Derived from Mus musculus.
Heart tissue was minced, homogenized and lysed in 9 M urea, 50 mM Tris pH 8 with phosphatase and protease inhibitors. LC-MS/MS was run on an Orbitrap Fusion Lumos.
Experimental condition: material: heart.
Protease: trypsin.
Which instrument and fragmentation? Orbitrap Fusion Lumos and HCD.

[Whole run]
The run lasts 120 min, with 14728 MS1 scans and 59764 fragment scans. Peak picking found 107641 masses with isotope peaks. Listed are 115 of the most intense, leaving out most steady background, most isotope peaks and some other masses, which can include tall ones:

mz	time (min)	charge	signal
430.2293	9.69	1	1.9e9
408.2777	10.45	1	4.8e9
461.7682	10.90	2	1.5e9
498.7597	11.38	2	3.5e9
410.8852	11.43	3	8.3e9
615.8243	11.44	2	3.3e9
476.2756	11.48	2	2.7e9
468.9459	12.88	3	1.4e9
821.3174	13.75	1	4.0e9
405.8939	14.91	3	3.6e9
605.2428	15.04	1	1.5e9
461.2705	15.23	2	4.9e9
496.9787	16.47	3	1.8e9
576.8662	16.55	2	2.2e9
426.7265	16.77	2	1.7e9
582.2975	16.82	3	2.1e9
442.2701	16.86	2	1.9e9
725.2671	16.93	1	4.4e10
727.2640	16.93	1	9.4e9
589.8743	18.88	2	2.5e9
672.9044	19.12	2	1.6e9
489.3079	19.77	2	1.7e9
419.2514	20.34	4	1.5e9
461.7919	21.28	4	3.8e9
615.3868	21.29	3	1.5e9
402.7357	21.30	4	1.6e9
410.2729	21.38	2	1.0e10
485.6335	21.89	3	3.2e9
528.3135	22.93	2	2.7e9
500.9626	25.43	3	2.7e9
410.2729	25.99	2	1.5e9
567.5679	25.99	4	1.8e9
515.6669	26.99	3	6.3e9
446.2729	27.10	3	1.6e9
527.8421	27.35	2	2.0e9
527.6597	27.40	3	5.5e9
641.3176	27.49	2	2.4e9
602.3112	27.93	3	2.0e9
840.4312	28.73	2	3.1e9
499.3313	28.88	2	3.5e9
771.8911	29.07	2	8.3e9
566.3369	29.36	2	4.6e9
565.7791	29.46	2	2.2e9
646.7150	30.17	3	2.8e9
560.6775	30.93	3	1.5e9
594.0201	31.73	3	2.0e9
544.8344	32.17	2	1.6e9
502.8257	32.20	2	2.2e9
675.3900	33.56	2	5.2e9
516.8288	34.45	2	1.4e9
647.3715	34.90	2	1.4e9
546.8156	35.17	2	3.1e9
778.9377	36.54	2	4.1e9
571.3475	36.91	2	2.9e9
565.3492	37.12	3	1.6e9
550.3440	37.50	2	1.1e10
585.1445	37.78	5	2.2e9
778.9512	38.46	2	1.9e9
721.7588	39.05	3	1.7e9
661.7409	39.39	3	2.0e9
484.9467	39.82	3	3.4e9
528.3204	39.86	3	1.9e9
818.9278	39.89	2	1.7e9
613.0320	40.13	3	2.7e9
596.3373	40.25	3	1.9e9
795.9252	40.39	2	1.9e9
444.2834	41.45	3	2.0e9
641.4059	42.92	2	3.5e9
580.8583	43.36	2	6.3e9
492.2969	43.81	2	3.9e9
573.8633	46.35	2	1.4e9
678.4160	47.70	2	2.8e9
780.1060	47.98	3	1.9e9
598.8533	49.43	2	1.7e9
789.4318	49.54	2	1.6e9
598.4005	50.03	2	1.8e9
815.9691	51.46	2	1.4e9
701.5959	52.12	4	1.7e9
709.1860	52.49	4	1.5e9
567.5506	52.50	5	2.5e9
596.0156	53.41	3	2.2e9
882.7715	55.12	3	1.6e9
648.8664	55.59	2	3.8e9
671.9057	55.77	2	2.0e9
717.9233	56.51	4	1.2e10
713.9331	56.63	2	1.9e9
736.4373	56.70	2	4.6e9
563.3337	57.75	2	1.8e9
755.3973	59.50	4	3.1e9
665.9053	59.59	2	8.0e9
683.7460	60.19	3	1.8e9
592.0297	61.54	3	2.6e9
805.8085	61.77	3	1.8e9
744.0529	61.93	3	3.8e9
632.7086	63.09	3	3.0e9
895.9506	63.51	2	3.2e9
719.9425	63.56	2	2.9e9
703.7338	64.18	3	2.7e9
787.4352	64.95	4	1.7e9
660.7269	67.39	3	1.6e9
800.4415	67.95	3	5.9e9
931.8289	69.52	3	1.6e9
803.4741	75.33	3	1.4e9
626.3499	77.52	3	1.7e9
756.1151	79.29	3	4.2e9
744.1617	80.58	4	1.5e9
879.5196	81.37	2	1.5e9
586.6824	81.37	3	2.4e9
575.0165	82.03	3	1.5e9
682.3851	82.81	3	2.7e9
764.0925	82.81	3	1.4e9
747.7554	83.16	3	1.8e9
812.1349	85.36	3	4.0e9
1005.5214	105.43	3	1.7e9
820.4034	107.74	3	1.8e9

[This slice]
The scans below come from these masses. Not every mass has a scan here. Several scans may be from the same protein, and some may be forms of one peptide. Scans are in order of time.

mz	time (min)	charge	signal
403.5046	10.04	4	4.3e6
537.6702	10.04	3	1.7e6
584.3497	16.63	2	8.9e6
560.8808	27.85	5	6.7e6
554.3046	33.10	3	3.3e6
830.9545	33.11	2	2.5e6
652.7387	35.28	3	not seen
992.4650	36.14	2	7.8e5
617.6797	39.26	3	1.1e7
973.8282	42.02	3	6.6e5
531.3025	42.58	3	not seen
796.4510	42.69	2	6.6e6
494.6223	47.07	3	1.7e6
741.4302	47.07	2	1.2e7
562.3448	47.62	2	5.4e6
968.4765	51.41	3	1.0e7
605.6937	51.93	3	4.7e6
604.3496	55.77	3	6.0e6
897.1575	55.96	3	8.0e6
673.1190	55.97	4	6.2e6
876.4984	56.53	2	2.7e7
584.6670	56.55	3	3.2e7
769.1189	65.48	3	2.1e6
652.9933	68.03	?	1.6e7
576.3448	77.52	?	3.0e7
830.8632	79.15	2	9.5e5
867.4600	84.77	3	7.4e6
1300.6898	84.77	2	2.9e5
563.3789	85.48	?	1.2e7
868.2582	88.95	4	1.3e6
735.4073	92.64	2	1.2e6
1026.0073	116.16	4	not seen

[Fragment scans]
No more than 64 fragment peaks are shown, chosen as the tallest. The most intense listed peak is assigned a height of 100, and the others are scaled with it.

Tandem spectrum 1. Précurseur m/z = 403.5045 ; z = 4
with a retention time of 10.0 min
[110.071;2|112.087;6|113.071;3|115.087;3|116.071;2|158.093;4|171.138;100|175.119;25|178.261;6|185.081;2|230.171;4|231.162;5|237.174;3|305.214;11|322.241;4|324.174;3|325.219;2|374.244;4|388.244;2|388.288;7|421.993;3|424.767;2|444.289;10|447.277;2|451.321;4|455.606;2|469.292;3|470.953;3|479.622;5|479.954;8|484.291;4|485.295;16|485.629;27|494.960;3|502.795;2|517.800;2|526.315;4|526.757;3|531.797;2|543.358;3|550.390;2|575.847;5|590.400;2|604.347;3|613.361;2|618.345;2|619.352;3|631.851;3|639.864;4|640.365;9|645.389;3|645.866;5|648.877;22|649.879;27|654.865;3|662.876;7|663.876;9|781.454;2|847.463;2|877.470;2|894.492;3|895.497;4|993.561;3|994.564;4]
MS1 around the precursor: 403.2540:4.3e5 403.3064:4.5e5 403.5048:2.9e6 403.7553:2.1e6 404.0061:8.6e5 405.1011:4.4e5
Fragment matches: 112.087 immonium R-NH3, 158.093 y1-NH3, 175.119 y1, 231.162 b1++, 305.214 whole tag, 388.244 b4++, 469.292 y5++, 502.795 b6++, 517.800 y6-NH3++, 526.315 y6++, 543.358 b2-NH3, 575.847 y7++, 590.400 y2-NH3
Candidates, best first: {"(+304.21)-RVNTTQK(+304.21)R": 0.90}

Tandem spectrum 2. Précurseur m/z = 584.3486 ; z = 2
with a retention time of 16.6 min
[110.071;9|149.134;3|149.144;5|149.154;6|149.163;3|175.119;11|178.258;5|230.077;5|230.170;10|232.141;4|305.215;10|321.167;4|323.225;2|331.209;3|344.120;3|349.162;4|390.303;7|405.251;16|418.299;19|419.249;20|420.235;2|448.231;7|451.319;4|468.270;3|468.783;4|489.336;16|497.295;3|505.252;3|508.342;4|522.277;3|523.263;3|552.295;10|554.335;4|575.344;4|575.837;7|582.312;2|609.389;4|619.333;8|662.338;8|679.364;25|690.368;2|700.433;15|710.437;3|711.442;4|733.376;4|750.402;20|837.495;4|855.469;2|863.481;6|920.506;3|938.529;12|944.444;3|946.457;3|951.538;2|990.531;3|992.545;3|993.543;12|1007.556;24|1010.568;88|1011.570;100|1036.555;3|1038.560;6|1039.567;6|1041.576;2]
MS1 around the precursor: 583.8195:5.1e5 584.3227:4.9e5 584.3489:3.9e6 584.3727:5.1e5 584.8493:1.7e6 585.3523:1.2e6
Fragment matches: 110.071 immonium H, 175.119 y1, 232.141 y2, 305.215 whole tag, 331.209 y3, 349.162 int. PGGH, 390.303 a1, 418.299 b1, 419.249 b6++, 448.231 int. PGGHV, 468.270 y4, 468.783 b7++, 489.336 b2, 497.295 b8++, 505.252 int. PGGHVG, 575.344 precursor-H2O++, 575.837 precursor-NH3++, 582.312 y6, 662.338 y7-NH3, 679.364 y7, 700.433 b5, 733.376 y8-NH3, 750.402 y8, 837.495 b6
Candidates, best first: {"(+304.21)-LAPGGHVGR": 0.99}

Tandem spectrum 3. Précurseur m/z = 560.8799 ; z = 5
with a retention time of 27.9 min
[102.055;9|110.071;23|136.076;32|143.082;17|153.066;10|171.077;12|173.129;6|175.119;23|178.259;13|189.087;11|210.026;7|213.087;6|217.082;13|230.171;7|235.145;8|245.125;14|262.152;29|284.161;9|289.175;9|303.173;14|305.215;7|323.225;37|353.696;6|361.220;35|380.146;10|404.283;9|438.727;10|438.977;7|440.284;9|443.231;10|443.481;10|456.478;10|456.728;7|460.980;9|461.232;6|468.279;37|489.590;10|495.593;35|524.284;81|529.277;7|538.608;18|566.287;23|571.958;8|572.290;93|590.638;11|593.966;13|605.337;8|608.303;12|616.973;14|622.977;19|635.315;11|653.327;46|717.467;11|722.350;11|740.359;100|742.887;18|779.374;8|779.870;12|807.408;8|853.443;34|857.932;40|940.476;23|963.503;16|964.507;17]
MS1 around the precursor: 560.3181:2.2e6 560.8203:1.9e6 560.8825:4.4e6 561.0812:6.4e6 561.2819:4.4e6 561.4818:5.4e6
Fragment matches: nothing assigned
Candidates, best first: not identified

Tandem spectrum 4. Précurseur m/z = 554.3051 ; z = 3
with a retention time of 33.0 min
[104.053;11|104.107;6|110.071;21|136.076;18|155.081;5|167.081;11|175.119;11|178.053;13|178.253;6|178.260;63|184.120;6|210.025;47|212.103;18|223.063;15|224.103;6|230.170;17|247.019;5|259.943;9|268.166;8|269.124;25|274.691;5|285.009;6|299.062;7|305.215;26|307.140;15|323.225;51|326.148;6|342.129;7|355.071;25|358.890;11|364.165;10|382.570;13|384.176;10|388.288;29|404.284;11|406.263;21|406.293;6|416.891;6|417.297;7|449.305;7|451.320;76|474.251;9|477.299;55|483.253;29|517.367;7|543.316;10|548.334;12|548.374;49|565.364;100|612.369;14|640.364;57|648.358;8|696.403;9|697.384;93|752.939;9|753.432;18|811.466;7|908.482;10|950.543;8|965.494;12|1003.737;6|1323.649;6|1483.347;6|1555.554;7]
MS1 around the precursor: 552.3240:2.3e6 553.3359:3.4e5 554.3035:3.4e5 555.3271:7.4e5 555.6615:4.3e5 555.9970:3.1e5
Fragment matches: 104.053 immonium M, 136.076 immonium Y, 155.081 int. GP, 212.103 int. PN, 269.124 int. GPN, 305.215 whole tag, 326.148 int. GPNG, 406.263 b1, 449.305 a2, 451.320 y1, 474.251 y6-NH3++, 477.299 b2, 548.334 y2-NH3, 565.364 y2, 612.369 a3, 640.364 b3, 696.403 y3, 697.384 b4, 753.432 y4, 908.482 b6, 965.494 b7
Candidates, best first: {"(+304.21)-TAYGPNGMNK(+304.21)": 0.99}

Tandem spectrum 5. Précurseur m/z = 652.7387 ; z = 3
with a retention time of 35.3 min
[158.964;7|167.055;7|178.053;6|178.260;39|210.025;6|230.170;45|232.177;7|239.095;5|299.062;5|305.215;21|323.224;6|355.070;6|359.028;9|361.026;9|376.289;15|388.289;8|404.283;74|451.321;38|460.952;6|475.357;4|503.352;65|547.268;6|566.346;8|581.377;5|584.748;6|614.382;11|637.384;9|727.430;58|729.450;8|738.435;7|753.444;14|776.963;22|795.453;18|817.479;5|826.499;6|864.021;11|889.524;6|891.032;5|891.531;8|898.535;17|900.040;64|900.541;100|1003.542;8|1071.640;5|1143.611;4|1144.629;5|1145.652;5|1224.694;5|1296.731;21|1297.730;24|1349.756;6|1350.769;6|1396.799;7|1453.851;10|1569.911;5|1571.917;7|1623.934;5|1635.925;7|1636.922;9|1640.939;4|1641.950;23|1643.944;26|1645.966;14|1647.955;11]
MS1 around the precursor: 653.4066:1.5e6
Fragment matches: 305.215 whole tag, 376.289 a1, 404.283 b1, 451.321 y1, 475.357 a2, 503.352 b2, 566.346 y2, 581.377 b5++, 614.382 y6++, 637.384 y3, 727.430 y8++, 729.450 b4, 738.435 y4, 753.444 b9++, 776.963 y9++, 795.453 y5, 817.479 int. PEK(+304.21)GT, 1453.851 y8
Candidates, best first: {"(+304.21)-VVPEK(+304.21)GTADK(+304.21)": 0.99}

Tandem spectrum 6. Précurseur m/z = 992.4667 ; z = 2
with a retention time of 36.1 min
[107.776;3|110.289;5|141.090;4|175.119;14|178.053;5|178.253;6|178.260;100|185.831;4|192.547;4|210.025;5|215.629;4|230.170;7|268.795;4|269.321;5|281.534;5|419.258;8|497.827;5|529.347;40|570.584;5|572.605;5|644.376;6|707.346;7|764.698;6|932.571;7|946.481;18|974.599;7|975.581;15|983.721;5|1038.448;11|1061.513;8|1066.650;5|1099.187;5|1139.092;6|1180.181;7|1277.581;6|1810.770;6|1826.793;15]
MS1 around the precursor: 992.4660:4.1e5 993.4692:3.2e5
Fragment matches: 175.119 y1, 419.258 b1, 529.347 y4, 644.376 y5, 707.346 b3, 946.481 y8, 1038.448 b6, 1061.513 y9, 1277.581 y11
Candidates, best first: {"(+304.21)-NC(+57.02)QSEDC(+57.02)AADLQLR": 0.99}

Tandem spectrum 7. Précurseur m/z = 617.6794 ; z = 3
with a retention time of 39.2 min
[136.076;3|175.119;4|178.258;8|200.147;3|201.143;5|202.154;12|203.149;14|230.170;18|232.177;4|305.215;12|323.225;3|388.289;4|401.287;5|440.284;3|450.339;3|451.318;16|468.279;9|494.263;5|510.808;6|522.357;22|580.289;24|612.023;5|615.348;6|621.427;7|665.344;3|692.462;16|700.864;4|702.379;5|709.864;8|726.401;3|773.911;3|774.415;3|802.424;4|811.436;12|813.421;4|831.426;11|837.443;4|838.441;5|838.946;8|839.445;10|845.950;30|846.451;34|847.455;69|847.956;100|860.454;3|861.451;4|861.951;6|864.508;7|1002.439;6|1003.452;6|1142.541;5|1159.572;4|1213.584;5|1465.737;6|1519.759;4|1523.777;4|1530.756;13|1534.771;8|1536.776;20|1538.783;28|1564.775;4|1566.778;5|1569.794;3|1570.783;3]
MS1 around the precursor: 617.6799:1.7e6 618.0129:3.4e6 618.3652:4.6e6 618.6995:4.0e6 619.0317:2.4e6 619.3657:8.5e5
Fragment matches: 136.076 immonium Y, 305.215 whole tag, 440.284 a1, 451.318 y1, 468.279 b1, 494.263 b5++, 510.808 y7++, 522.357 y2, 580.289 b7++, 615.348 b2, 621.427 y3, 665.344 b9++, 692.462 y4, 700.864 b10++, 702.379 b3, 813.421 b4-H2O, 831.426 b4, 864.508 y6, 1142.541 b7-NH3, 1159.572 b7, 1213.584 b8-NH3
Candidates, best first: {"(+304.21)-YFSERGDAVAK(+304.21)": 0.99}

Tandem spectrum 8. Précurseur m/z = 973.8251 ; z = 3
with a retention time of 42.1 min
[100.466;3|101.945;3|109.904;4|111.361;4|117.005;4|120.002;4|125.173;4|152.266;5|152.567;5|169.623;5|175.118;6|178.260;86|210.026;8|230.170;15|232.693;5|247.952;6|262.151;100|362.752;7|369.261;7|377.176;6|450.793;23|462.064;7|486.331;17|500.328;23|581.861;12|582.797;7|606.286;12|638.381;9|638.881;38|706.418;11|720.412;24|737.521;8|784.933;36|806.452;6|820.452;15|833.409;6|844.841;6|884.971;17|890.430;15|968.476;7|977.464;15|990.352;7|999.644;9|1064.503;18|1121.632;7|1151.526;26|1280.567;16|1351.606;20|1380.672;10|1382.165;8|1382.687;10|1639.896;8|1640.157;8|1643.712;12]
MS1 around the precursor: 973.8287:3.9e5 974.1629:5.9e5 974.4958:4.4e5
Fragment matches: 175.118 y1, 262.151 y2, 369.261 b1++, 377.176 y3, 450.793 b2++, 500.328 b3++, 581.861 b4++, 606.286 y6, 638.881 b5++, 720.412 b6++, 737.521 b1, 784.933 b7++, 820.452 b8++, 833.409 y8, 884.971 b9++, 890.430 y9, 977.464 y10, 999.644 b3, 1064.503 y11, 1151.526 y12, 1280.567 y13, 1351.606 y14, 1639.896 b8, 1643.712 y16
Candidates, best first: {"(+304.21)-K(+304.21)YVYNYEAESSSGVQGTADSR": 0.99}

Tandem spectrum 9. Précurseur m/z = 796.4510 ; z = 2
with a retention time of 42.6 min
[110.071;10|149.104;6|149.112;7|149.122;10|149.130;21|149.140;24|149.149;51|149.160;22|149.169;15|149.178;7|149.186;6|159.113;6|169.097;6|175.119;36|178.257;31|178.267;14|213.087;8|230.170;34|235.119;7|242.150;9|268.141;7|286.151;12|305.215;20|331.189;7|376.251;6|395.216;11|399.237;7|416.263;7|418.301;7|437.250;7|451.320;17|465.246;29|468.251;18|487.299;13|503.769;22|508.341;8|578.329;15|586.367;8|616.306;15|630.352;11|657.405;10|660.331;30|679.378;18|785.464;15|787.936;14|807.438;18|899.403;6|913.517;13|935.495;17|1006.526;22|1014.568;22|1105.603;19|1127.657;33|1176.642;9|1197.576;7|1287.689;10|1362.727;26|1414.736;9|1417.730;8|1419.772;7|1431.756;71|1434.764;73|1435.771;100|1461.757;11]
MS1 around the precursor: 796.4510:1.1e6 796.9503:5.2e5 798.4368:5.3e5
Fragment matches: 175.119 y1, 242.150 int. AVA, 286.151 y2-NH3, 305.215 whole tag, 399.237 y3-NH3, 416.263 y3, 437.250 a1, 465.246 b1, 487.299 y4, 578.329 b2, 586.367 y5, 657.405 y6, 679.378 b3, 785.464 y7, 787.936 precursor-NH3++, 807.438 b4, 913.517 y8, 935.495 b5, 1006.526 b6, 1014.568 y9, 1105.603 b7, 1127.657 y10, 1176.642 b8
Candidates, best first: {"(+304.21)-C(+57.02)LTQQAVALQR": 0.99}

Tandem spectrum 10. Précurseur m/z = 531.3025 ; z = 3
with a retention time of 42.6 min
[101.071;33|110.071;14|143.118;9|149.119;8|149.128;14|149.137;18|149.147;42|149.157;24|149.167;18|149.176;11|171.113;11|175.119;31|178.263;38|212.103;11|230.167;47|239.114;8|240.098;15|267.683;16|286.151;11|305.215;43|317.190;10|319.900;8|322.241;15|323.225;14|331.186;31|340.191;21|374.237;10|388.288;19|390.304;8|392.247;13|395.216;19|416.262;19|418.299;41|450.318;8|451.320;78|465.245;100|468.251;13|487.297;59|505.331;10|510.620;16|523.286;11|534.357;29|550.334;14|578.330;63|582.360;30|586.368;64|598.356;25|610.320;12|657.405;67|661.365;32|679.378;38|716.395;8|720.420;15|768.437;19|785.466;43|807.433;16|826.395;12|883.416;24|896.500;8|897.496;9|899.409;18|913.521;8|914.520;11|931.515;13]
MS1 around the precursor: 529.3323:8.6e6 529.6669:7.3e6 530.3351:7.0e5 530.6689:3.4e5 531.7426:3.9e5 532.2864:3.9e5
The same neutral mass as scan 9, at another charge and at about the same time. Recurring here: scan 9's b4, y1, y3, y4, y5, y6, y7 and y8.
Fragment matches: 101.071 immonium Q, 175.119 y1, 286.151 y2-NH3, 305.215 whole tag, 416.262 y3, 465.245 b1, 487.297 y4, 550.334 a2, 578.330 b2, 586.368 y5, 657.405 y6, 661.365 b3-H2O, 679.378 b3, 768.437 y7-NH3, 785.466 y7, 807.433 b4, 896.500 y8-NH3, 897.496 y8-NH3 isotope, 913.521 y8
Candidates, best first: {"(+304.21)-C(+57.02)LTQQAVALQR": 0.99}

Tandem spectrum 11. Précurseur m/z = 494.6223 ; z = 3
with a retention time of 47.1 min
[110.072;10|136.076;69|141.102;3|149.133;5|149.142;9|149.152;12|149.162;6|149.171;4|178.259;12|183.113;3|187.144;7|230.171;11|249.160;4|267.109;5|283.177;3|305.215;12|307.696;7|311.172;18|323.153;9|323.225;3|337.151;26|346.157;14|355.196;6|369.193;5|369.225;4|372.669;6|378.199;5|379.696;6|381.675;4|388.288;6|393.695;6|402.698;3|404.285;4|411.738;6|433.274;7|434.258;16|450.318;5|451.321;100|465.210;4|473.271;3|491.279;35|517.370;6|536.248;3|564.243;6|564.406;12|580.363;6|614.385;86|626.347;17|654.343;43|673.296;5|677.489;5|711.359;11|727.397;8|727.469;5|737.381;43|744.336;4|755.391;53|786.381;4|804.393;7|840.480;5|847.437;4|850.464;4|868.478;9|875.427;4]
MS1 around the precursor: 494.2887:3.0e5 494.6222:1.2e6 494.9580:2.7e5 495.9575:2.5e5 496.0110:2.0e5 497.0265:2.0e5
Fragment matches: 136.076 immonium Y, 305.215 whole tag, 307.696 y2++, 434.258 b1, 451.321 y1, 473.271 b2-H2O, 491.279 b2, 614.385 y2, 626.347 a3, 654.343 b3, 727.397 a4, 727.469 y3, 737.381 b4-H2O, 755.391 b4, 840.480 a5, 850.464 b5-H2O, 868.478 b5
Candidates, best first: {"(+304.21)-EGYTIYK(+304.21)": 0.99}

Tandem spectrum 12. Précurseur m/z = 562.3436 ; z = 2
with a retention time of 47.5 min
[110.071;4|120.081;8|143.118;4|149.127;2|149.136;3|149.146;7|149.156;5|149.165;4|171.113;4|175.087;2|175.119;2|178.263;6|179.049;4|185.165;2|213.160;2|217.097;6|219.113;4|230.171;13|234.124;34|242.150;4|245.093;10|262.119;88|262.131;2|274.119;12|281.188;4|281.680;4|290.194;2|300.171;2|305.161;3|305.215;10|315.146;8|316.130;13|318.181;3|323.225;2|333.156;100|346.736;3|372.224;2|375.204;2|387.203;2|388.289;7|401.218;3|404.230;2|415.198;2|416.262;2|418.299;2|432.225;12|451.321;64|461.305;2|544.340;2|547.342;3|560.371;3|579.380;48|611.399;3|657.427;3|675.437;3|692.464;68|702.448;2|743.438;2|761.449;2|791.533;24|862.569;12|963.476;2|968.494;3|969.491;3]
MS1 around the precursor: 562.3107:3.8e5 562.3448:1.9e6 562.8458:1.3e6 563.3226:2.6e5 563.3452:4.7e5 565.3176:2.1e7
Fragment matches: 120.081 immonium F, 143.118 int. AV-CO, 171.113 int. AV, 185.165 int. VL-CO, 213.160 int. VL, 219.113 int. FA, 234.124 a2, 242.150 int. LQ, 245.093 b2-NH3, 262.119 b2, 305.161 a3, 305.215 whole tag, 315.146 b3-H2O, 316.130 b3-NH3, 318.181 int. FAV, 333.156 b3, 404.230 a4, 415.198 b4-NH3, 432.225 b4, 451.321 y1, 579.380 y2, 675.437 y3-NH3, 692.464 y3, 791.533 y4, 862.569 y5
Candidates, best first: {"NFAVLQK(+304.21)": 0.99}

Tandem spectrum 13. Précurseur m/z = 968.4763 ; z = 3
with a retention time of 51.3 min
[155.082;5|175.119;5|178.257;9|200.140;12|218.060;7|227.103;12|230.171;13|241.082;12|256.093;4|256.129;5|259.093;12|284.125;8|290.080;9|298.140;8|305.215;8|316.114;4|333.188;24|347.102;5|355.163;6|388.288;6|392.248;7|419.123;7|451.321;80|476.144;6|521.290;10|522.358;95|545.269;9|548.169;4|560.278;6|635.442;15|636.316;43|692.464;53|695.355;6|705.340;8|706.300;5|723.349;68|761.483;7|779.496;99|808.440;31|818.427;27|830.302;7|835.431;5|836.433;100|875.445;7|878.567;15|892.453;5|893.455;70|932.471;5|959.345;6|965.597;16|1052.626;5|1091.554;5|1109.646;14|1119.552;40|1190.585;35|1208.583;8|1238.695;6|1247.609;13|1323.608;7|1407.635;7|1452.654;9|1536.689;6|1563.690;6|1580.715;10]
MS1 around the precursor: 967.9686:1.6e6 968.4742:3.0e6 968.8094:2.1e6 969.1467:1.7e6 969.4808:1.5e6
Fragment matches: 155.082 int. GP, 218.060 int. GC(+57.02), 227.103 int. PE, 241.082 int. EE-H2O, 259.093 int. EE, 284.125 int. GPE, 290.080 int. C(+57.02)E, 298.140 int. PEA, 305.215 whole tag, 316.114 int. EEG, 347.102 int. GC(+57.02)E, 355.163 int. GPEA, 392.248 b1, 419.123 int. C(+57.02)EE, 451.321 y1, 476.144 int. GC(+57.02)EE, 521.290 b2, 522.358 y2, 548.169 int. C(+57.02)EEE, 635.442 y3, 636.316 b3, 692.464 y4, 695.355 a4, 705.340 b4-H2O, 723.349 b4, 761.483 y5-H2O, 779.496 y5, 808.440 a5, 818.427 b5-H2O, 836.433 b5, 875.445 b6-H2O, 878.567 y6, 893.455 b6, 965.597 y7, 1052.626 y8, 1091.554 a8, 1109.646 y9, 1119.552 b8, 1190.585 b9, 1238.695 y10, 1247.609 b10, 1407.635 b11, 1536.689 b12
Candidates, best first: {"(+304.21)-SEDSIGPEAGC(+57.02)EEEGSSVSGLAK(+304.21)": 0.99}

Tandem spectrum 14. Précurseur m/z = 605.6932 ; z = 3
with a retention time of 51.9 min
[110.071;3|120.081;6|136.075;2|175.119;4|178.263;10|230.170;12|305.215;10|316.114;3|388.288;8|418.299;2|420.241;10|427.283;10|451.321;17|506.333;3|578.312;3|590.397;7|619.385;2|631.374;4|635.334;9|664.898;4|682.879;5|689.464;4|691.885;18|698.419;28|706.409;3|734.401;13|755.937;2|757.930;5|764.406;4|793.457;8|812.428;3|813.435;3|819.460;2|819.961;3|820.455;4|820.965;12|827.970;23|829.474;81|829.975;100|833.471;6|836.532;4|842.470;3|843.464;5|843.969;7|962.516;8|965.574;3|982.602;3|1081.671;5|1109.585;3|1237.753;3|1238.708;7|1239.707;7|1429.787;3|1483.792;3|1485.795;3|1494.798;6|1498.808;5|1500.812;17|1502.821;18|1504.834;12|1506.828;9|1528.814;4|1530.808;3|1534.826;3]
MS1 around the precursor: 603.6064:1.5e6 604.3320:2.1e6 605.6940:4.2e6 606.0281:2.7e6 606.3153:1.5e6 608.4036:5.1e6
Fragment matches: 120.081 immonium F, 305.215 whole tag, 420.241 b1, 427.283 y4++, 451.321 y1, 578.312 b3, 590.397 y2-NH3, 619.385 y8++, 635.334 b4, 682.879 b10++, 689.464 y3-NH3, 698.419 y10++, 706.409 a5, 734.401 b5, 833.471 b6, 836.532 y4-NH3, 962.516 b7, 965.574 y5-NH3, 982.602 y5, 1081.671 y6, 1109.585 b8, 1237.753 y8
Candidates, best first: {"(+304.21)-DGTGVVEFVRK(+304.21)": 0.99}

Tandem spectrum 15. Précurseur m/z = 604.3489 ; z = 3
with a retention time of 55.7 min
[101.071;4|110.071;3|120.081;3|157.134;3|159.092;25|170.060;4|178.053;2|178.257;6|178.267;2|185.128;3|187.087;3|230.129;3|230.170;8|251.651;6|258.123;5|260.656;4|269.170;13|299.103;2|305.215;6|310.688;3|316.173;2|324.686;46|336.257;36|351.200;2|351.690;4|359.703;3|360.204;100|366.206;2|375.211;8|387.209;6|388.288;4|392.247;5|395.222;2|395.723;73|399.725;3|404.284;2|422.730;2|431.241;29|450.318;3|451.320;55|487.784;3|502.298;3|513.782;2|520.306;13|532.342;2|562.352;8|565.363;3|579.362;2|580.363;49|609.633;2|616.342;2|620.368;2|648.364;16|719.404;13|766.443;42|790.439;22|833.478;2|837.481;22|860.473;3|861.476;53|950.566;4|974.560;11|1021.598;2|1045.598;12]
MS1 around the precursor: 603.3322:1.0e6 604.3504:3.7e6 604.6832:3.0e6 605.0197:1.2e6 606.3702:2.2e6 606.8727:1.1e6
Fragment matches: 101.071 immonium Q, 157.134 int. AL-CO, 159.092 immonium W, 185.128 int. AL, 230.129 int. AW-CO, 258.123 int. AW, 305.215 whole tag, 375.211 y3-NH3++, 392.247 b1, 451.320 y1, 502.298 b2-H2O, 520.306 b2, 562.352 y2-H2O, 580.363 y2, 620.368 a3, 648.364 b3, 719.404 b4, 766.443 y3, 790.439 b5, 833.478 a6, 837.481 y4, 861.476 b6, 950.566 y5, 974.560 b7, 1021.598 y6, 1045.598 b8
Candidates, best first: {"(+304.21)-SQQAAALAWEK(+304.21)": 0.99}

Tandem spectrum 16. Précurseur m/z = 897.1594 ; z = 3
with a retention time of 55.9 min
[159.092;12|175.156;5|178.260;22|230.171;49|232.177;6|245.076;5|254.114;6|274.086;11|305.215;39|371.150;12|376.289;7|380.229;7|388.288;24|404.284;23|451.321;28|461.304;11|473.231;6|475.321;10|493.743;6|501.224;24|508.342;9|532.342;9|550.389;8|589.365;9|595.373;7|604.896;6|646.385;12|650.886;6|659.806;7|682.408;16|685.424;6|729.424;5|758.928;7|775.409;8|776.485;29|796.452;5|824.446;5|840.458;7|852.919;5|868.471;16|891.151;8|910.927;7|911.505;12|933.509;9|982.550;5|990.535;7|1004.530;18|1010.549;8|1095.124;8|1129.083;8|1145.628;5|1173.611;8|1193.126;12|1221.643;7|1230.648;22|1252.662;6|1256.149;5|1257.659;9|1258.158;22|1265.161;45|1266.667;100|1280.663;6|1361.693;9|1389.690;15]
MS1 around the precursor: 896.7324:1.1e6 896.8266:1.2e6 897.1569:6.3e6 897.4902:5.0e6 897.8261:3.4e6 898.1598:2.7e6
Fragment matches: 274.086 b2, 305.215 whole tag, 451.321 y1, 473.231 a4, 501.224 b4, 508.342 y2, 595.373 y3, 650.886 y7++, 682.408 y4, 758.928 y9++, 796.452 a7, 824.446 b7, 840.458 y10++, 868.471 y6, 891.151 precursor-H2O+++, 911.505 b13++, 933.509 y12++, 982.550 a9, 1004.530 b15++, 1010.549 b9, 1095.124 y15++, 1173.611 b10, 1361.693 a12, 1389.690 b12
Candidates, best first: {"(+42.01)-AC(+57.02)ARPLISVYSEK(+304.21)GESSGK(+304.21)": 0.99}

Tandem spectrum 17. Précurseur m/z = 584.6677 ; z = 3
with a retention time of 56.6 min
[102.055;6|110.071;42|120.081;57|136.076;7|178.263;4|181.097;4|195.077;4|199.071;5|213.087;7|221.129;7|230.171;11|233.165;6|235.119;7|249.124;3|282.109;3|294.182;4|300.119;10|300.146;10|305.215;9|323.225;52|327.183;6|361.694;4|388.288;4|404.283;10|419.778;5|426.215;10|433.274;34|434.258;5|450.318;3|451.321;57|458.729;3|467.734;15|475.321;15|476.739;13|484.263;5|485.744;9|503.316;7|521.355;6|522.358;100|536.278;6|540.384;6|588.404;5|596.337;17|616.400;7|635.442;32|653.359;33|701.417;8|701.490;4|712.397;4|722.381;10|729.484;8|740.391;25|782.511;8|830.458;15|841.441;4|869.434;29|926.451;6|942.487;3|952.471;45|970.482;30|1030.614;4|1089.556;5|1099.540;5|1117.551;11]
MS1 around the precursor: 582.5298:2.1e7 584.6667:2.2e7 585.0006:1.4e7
Fragment matches: 102.055 immonium E, 120.081 immonium F, 136.076 immonium Y, 221.129 int. TF-CO, 249.124 int. TF, 305.215 whole tag, 433.274 b1, 451.321 y1, 522.358 y2, 596.337 b2, 635.442 y3, 653.359 b3, 712.397 a4, 722.381 b4-H2O, 740.391 b4, 782.511 y4, 841.441 a5, 869.434 b5, 942.487 a6, 952.471 b6-H2O, 970.482 b6, 1089.556 a7, 1099.540 b7-H2O, 1117.551 b7
Candidates, best first: {"(+304.21)-QYGSETFLAK(+304.21)": 0.99}

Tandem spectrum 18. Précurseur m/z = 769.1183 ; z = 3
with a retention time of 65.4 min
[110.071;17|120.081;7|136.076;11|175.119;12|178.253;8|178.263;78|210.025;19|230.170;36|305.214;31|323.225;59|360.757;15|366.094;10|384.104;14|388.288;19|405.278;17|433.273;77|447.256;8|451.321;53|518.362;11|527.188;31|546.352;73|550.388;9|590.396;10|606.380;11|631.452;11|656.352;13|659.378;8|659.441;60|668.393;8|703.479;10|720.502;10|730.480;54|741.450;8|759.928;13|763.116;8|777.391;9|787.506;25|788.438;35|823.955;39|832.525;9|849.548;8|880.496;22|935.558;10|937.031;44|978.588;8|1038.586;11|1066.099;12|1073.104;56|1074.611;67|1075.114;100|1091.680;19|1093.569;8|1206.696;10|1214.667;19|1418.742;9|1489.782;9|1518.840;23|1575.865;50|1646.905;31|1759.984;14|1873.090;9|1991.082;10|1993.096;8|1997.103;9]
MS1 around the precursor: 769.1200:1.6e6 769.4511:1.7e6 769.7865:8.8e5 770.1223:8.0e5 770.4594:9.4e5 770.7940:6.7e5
Fragment matches: 305.214 whole tag, 360.757 y3++, 405.278 a1, 433.273 b1, 451.321 y1, 518.362 a2, 546.352 b2, 590.396 y2-NH3, 631.452 a3, 659.441 b3, 703.479 y3-NH3, 720.502 y3, 730.480 b4, 759.928 y10++, 763.116 precursor-H2O+++, 787.506 b5, 788.438 y11++, 823.955 y12++, 832.525 y4-NH3, 849.548 y4, 880.496 y13++, 937.031 y14++, 978.588 y5, 1091.680 y6, 1206.696 y7, 1214.667 b9, 1518.840 y10, 1575.865 y11, 1646.905 y12, 1759.984 y13, 1873.090 y14
Candidates, best first: {"(+304.21)-QLLAGPNTDLEELRK(+304.21)": 0.99}

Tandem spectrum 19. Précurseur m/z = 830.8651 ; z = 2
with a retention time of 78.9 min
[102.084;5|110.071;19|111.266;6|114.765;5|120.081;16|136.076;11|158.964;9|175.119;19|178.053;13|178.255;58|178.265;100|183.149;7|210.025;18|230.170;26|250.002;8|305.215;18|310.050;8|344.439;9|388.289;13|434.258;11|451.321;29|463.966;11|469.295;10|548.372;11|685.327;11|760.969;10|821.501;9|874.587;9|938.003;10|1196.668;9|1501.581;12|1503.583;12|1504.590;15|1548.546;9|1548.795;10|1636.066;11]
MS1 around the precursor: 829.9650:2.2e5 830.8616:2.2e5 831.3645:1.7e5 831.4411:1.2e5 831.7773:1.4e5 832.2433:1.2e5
Fragment matches: nothing assigned
Candidates, best first: no peptide assigned

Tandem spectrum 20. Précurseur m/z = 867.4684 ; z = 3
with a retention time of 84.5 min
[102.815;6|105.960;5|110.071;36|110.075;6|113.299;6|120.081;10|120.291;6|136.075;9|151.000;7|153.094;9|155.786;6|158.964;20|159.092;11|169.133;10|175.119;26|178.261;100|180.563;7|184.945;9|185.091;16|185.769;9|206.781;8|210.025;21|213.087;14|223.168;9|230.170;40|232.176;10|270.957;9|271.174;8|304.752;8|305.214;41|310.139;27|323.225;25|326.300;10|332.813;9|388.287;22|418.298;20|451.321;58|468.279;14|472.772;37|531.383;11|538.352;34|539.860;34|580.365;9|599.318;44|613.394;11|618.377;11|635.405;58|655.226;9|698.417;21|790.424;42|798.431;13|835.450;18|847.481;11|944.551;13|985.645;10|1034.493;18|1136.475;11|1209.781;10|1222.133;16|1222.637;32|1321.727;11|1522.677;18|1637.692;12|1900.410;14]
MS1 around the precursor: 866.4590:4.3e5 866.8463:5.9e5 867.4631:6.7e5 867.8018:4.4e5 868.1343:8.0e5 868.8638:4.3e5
Fragment matches: 120.081 immonium F, 159.092 immonium W, 175.119 y1, 271.174 y2-NH3, 305.214 whole tag, 418.298 b1, 531.383 b2, 539.860 b4++, 613.394 b5++, 790.424 y6, 1034.493 y8, 1522.677 y12
Candidates, best first: {"(+304.21)-ILK(+304.21)DFPEDEDTTNWLR": 0.99}

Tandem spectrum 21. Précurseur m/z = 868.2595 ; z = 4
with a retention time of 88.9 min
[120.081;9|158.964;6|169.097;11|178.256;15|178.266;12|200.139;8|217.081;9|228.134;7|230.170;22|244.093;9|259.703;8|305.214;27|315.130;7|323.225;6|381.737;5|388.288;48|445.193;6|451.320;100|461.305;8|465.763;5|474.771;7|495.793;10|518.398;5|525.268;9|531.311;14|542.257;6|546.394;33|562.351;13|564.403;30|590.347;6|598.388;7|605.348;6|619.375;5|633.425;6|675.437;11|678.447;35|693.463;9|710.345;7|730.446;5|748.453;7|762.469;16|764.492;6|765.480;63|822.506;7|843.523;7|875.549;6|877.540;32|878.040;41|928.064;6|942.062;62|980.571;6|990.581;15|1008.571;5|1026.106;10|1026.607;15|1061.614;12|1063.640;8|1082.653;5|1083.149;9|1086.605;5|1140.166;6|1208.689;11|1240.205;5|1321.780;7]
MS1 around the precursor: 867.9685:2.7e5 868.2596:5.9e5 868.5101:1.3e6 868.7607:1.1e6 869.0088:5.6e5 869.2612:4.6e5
Fragment matches: 120.081 immonium F, 169.097 int. PA, 200.139 int. LN-CO, 217.081 int. SE, 228.134 int. LN, 244.093 int. NE, 305.214 whole tag, 315.130 int. NEA, 381.737 b4++, 445.193 int. SELD, 451.320 y1, 495.793 b6++, 518.398 a2, 525.268 int. PALNE, 531.311 b7++, 546.394 b2, 562.351 int. K(+304.21)E, 564.403 y2, 633.425 b3, 675.437 int. LK(+304.21)E, 678.447 y3, 693.463 int. FLK(+304.21), 730.446 int. K(+304.21)EPA, 748.453 y4-NH3, 762.469 b4, 765.480 y4, 822.506 int. FLK(+304.21)E, 875.549 b5, 877.540 b10++, 878.040 b10++ isotope, 942.062 b11++, 990.581 b6, 1026.106 b13++, 1026.607 b13++ isotope, 1061.614 b7, 1063.640 y7, 1082.653 b14++, 1083.149 b14++ isotope, 1208.689 b8, 1321.780 b9
Candidates, best first: {"K(+304.21)ISELDAFLK(+304.21)EPALNEANLSNLK(+304.21)": 0.90, "(+304.21)-KISELDAFLK(+304.21)EPALNEANLSNLK(+304.21)": 0.10}

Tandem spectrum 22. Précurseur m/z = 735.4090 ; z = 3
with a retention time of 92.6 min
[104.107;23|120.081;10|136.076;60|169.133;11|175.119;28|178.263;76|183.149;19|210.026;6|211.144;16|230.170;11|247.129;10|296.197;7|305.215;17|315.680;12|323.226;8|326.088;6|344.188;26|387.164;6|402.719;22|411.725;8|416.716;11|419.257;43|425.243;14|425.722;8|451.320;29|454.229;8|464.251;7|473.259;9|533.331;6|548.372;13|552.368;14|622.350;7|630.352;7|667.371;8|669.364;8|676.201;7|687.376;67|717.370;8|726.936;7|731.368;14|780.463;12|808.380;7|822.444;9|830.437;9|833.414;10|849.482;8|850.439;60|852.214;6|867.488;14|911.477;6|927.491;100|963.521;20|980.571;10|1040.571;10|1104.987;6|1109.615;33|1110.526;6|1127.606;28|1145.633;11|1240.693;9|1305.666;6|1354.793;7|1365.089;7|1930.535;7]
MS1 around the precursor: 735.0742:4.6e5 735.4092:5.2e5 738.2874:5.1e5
Fragment matches: 136.076 immonium Y, 175.119 y1, 183.149 int. LP-CO, 211.144 int. LP, 305.215 whole tag, 419.257 b1, 454.229 int. PVQE, 464.251 y8++, 630.352 b3, 669.364 b4-H2O, 687.376 b4, 731.368 y6, 822.444 a5, 830.437 y7, 833.414 b5-NH3, 850.439 b5, 927.491 y8, 963.521 b6, 1040.571 y9, 1127.606 y10, 1145.633 b8-H2O, 1240.693 y11
Candidates, best first: {"(+304.21)-NPNGYLLSLPVQELADR with an M+1 precursor": 0.99}

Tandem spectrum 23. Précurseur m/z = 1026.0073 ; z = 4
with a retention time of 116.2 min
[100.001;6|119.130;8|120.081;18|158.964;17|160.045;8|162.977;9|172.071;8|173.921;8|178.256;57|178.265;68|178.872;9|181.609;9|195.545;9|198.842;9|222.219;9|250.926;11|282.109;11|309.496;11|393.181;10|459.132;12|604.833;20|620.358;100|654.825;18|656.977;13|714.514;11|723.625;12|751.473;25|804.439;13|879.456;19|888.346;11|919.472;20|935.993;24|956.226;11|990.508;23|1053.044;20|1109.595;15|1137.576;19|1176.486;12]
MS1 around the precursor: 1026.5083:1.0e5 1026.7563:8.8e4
Fragment matches: 120.081 immonium F, 172.071 int. NG, 604.833 y9++, 620.358 b3, 751.473 y4, 804.439 b5, 879.456 y14++, 919.472 b6, 935.993 y15++, 990.508 b7, 1053.044 y17++, 1109.595 y18++, 1137.576 b8
Candidates, best first: {"(+304.21)-SLDPSDAFNGVDC(+57.02)NSLSFLSVFTDGDLGDSGK(+304.21)R": 0.90}

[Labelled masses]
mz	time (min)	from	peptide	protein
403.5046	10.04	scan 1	(+304.21)-RVNTTQK(+304.21)R	Rpl4
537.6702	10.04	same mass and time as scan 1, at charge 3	(+304.21)-RVNTTQK(+304.21)R	Rpl4
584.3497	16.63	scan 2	(+304.21)-LAPGGHVGR	Rpl4
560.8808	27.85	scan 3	unassigned	-
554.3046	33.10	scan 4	(+304.21)-TAYGPNGMNK(+304.21)	Cct8
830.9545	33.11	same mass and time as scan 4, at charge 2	(+304.21)-TAYGPNGMNK(+304.21)	Cct8
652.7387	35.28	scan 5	(+304.21)-VVPEK(+304.21)GTADK(+304.21)	Rpl4
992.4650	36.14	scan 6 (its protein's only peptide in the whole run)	(+304.21)-NC(+57.02)QSEDC(+57.02)AADLQLR	Itga9 (rests on one peptide)
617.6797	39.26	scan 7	(+304.21)-YFSERGDAVAK(+304.21)	Psme1 (or a close relative)
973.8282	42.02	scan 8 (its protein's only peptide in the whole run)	(+304.21)-K(+304.21)YVYNYEAESSSGVQGTADSR	Apob (rests on one peptide)
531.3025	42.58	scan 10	(+304.21)-C(+57.02)LTQQAVALQR	Cluh
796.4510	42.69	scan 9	(+304.21)-C(+57.02)LTQQAVALQR	Cluh
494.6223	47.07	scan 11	(+304.21)-EGYTIYK(+304.21)	Cluh
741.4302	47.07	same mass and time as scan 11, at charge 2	(+304.21)-EGYTIYK(+304.21)	Cluh
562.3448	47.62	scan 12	NFAVLQK(+304.21)	Cluh
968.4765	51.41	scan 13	(+304.21)-SEDSIGPEAGC(+57.02)EEEGSSVSGLAK(+304.21)	Cluh
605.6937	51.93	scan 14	(+304.21)-DGTGVVEFVRK(+304.21)	Srsf1
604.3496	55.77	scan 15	(+304.21)-SQQAAALAWEK(+304.21)	C6
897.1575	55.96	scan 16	(+42.01)-AC(+57.02)ARPLISVYSEK(+304.21)GESSGK(+304.21)	Rpl4
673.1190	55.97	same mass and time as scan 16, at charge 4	(+42.01)-AC(+57.02)ARPLISVYSEK(+304.21)GESSGK(+304.21)	Rpl4
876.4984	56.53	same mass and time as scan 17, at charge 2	(+304.21)-QYGSETFLAK(+304.21)	Cct8
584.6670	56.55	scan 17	(+304.21)-QYGSETFLAK(+304.21)	Cct8
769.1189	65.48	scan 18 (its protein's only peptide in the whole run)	(+304.21)-QLLAGPNTDLEELRK(+304.21)	Tbc1d22a (rests on one peptide)
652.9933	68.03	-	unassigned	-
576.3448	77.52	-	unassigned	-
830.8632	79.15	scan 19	unassigned	-
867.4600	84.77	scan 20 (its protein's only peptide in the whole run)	(+304.21)-ILK(+304.21)DFPEDEDTTNWLR	Ncf4 (rests on one peptide)
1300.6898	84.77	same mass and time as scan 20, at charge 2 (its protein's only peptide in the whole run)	(+304.21)-ILK(+304.21)DFPEDEDTTNWLR	Ncf4 (rests on one peptide)
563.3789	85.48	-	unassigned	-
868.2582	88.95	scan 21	K(+304.21)ISELDAFLK(+304.21)EPALNEANLSNLK(+304.21) (site uncertain)	Psme1
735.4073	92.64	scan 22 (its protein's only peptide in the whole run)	(+304.21)-NPNGYLLSLPVQELADR with an M+1 precursor	Apob (rests on one peptide)
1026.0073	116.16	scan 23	(+304.21)-SLDPSDAFNGVDC(+57.02)NSLSFLSVFTDGDLGDSGK(+304.21)R	Cluh

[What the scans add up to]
- Scans 1, 2, 5 and 16: 4 peptides of Large ribosomal subunit protein uL4 (Rpl4, Q9D8E6). These scans cover residues 2-20, 114-121, 240-248 and 368-377 of its 419 residues.
- Scans 4 and 17: 2 peptides of T-complex protein 1 subunit theta (Cct8, P42932). These scans cover residues 45-54 and 172-181 of its 548 residues.
- Scans 7 and 21: 2 peptides of Proteasome activator complex subunit 1 (Psme1, P97371). These scans cover residues 36-58 and 177-187 of its 249 residues. 1 of the peptides could also come from a close relative.
- Scans 8 and 22: 2 peptides of Apolipoprotein B-100 (Apob, E9Q414). These scans cover residues 51-71 and 3703-3719 of its 4505 residues.
- Scans 9, 10, 11, 12, 13 and 23: 5 peptides of Clustered mitochondria protein homolog (Cluh, Q5SW19). These scans cover residues 141-173, 296-302, 655-677, 1173-1179 and 1198-1208 of its 1315 residues.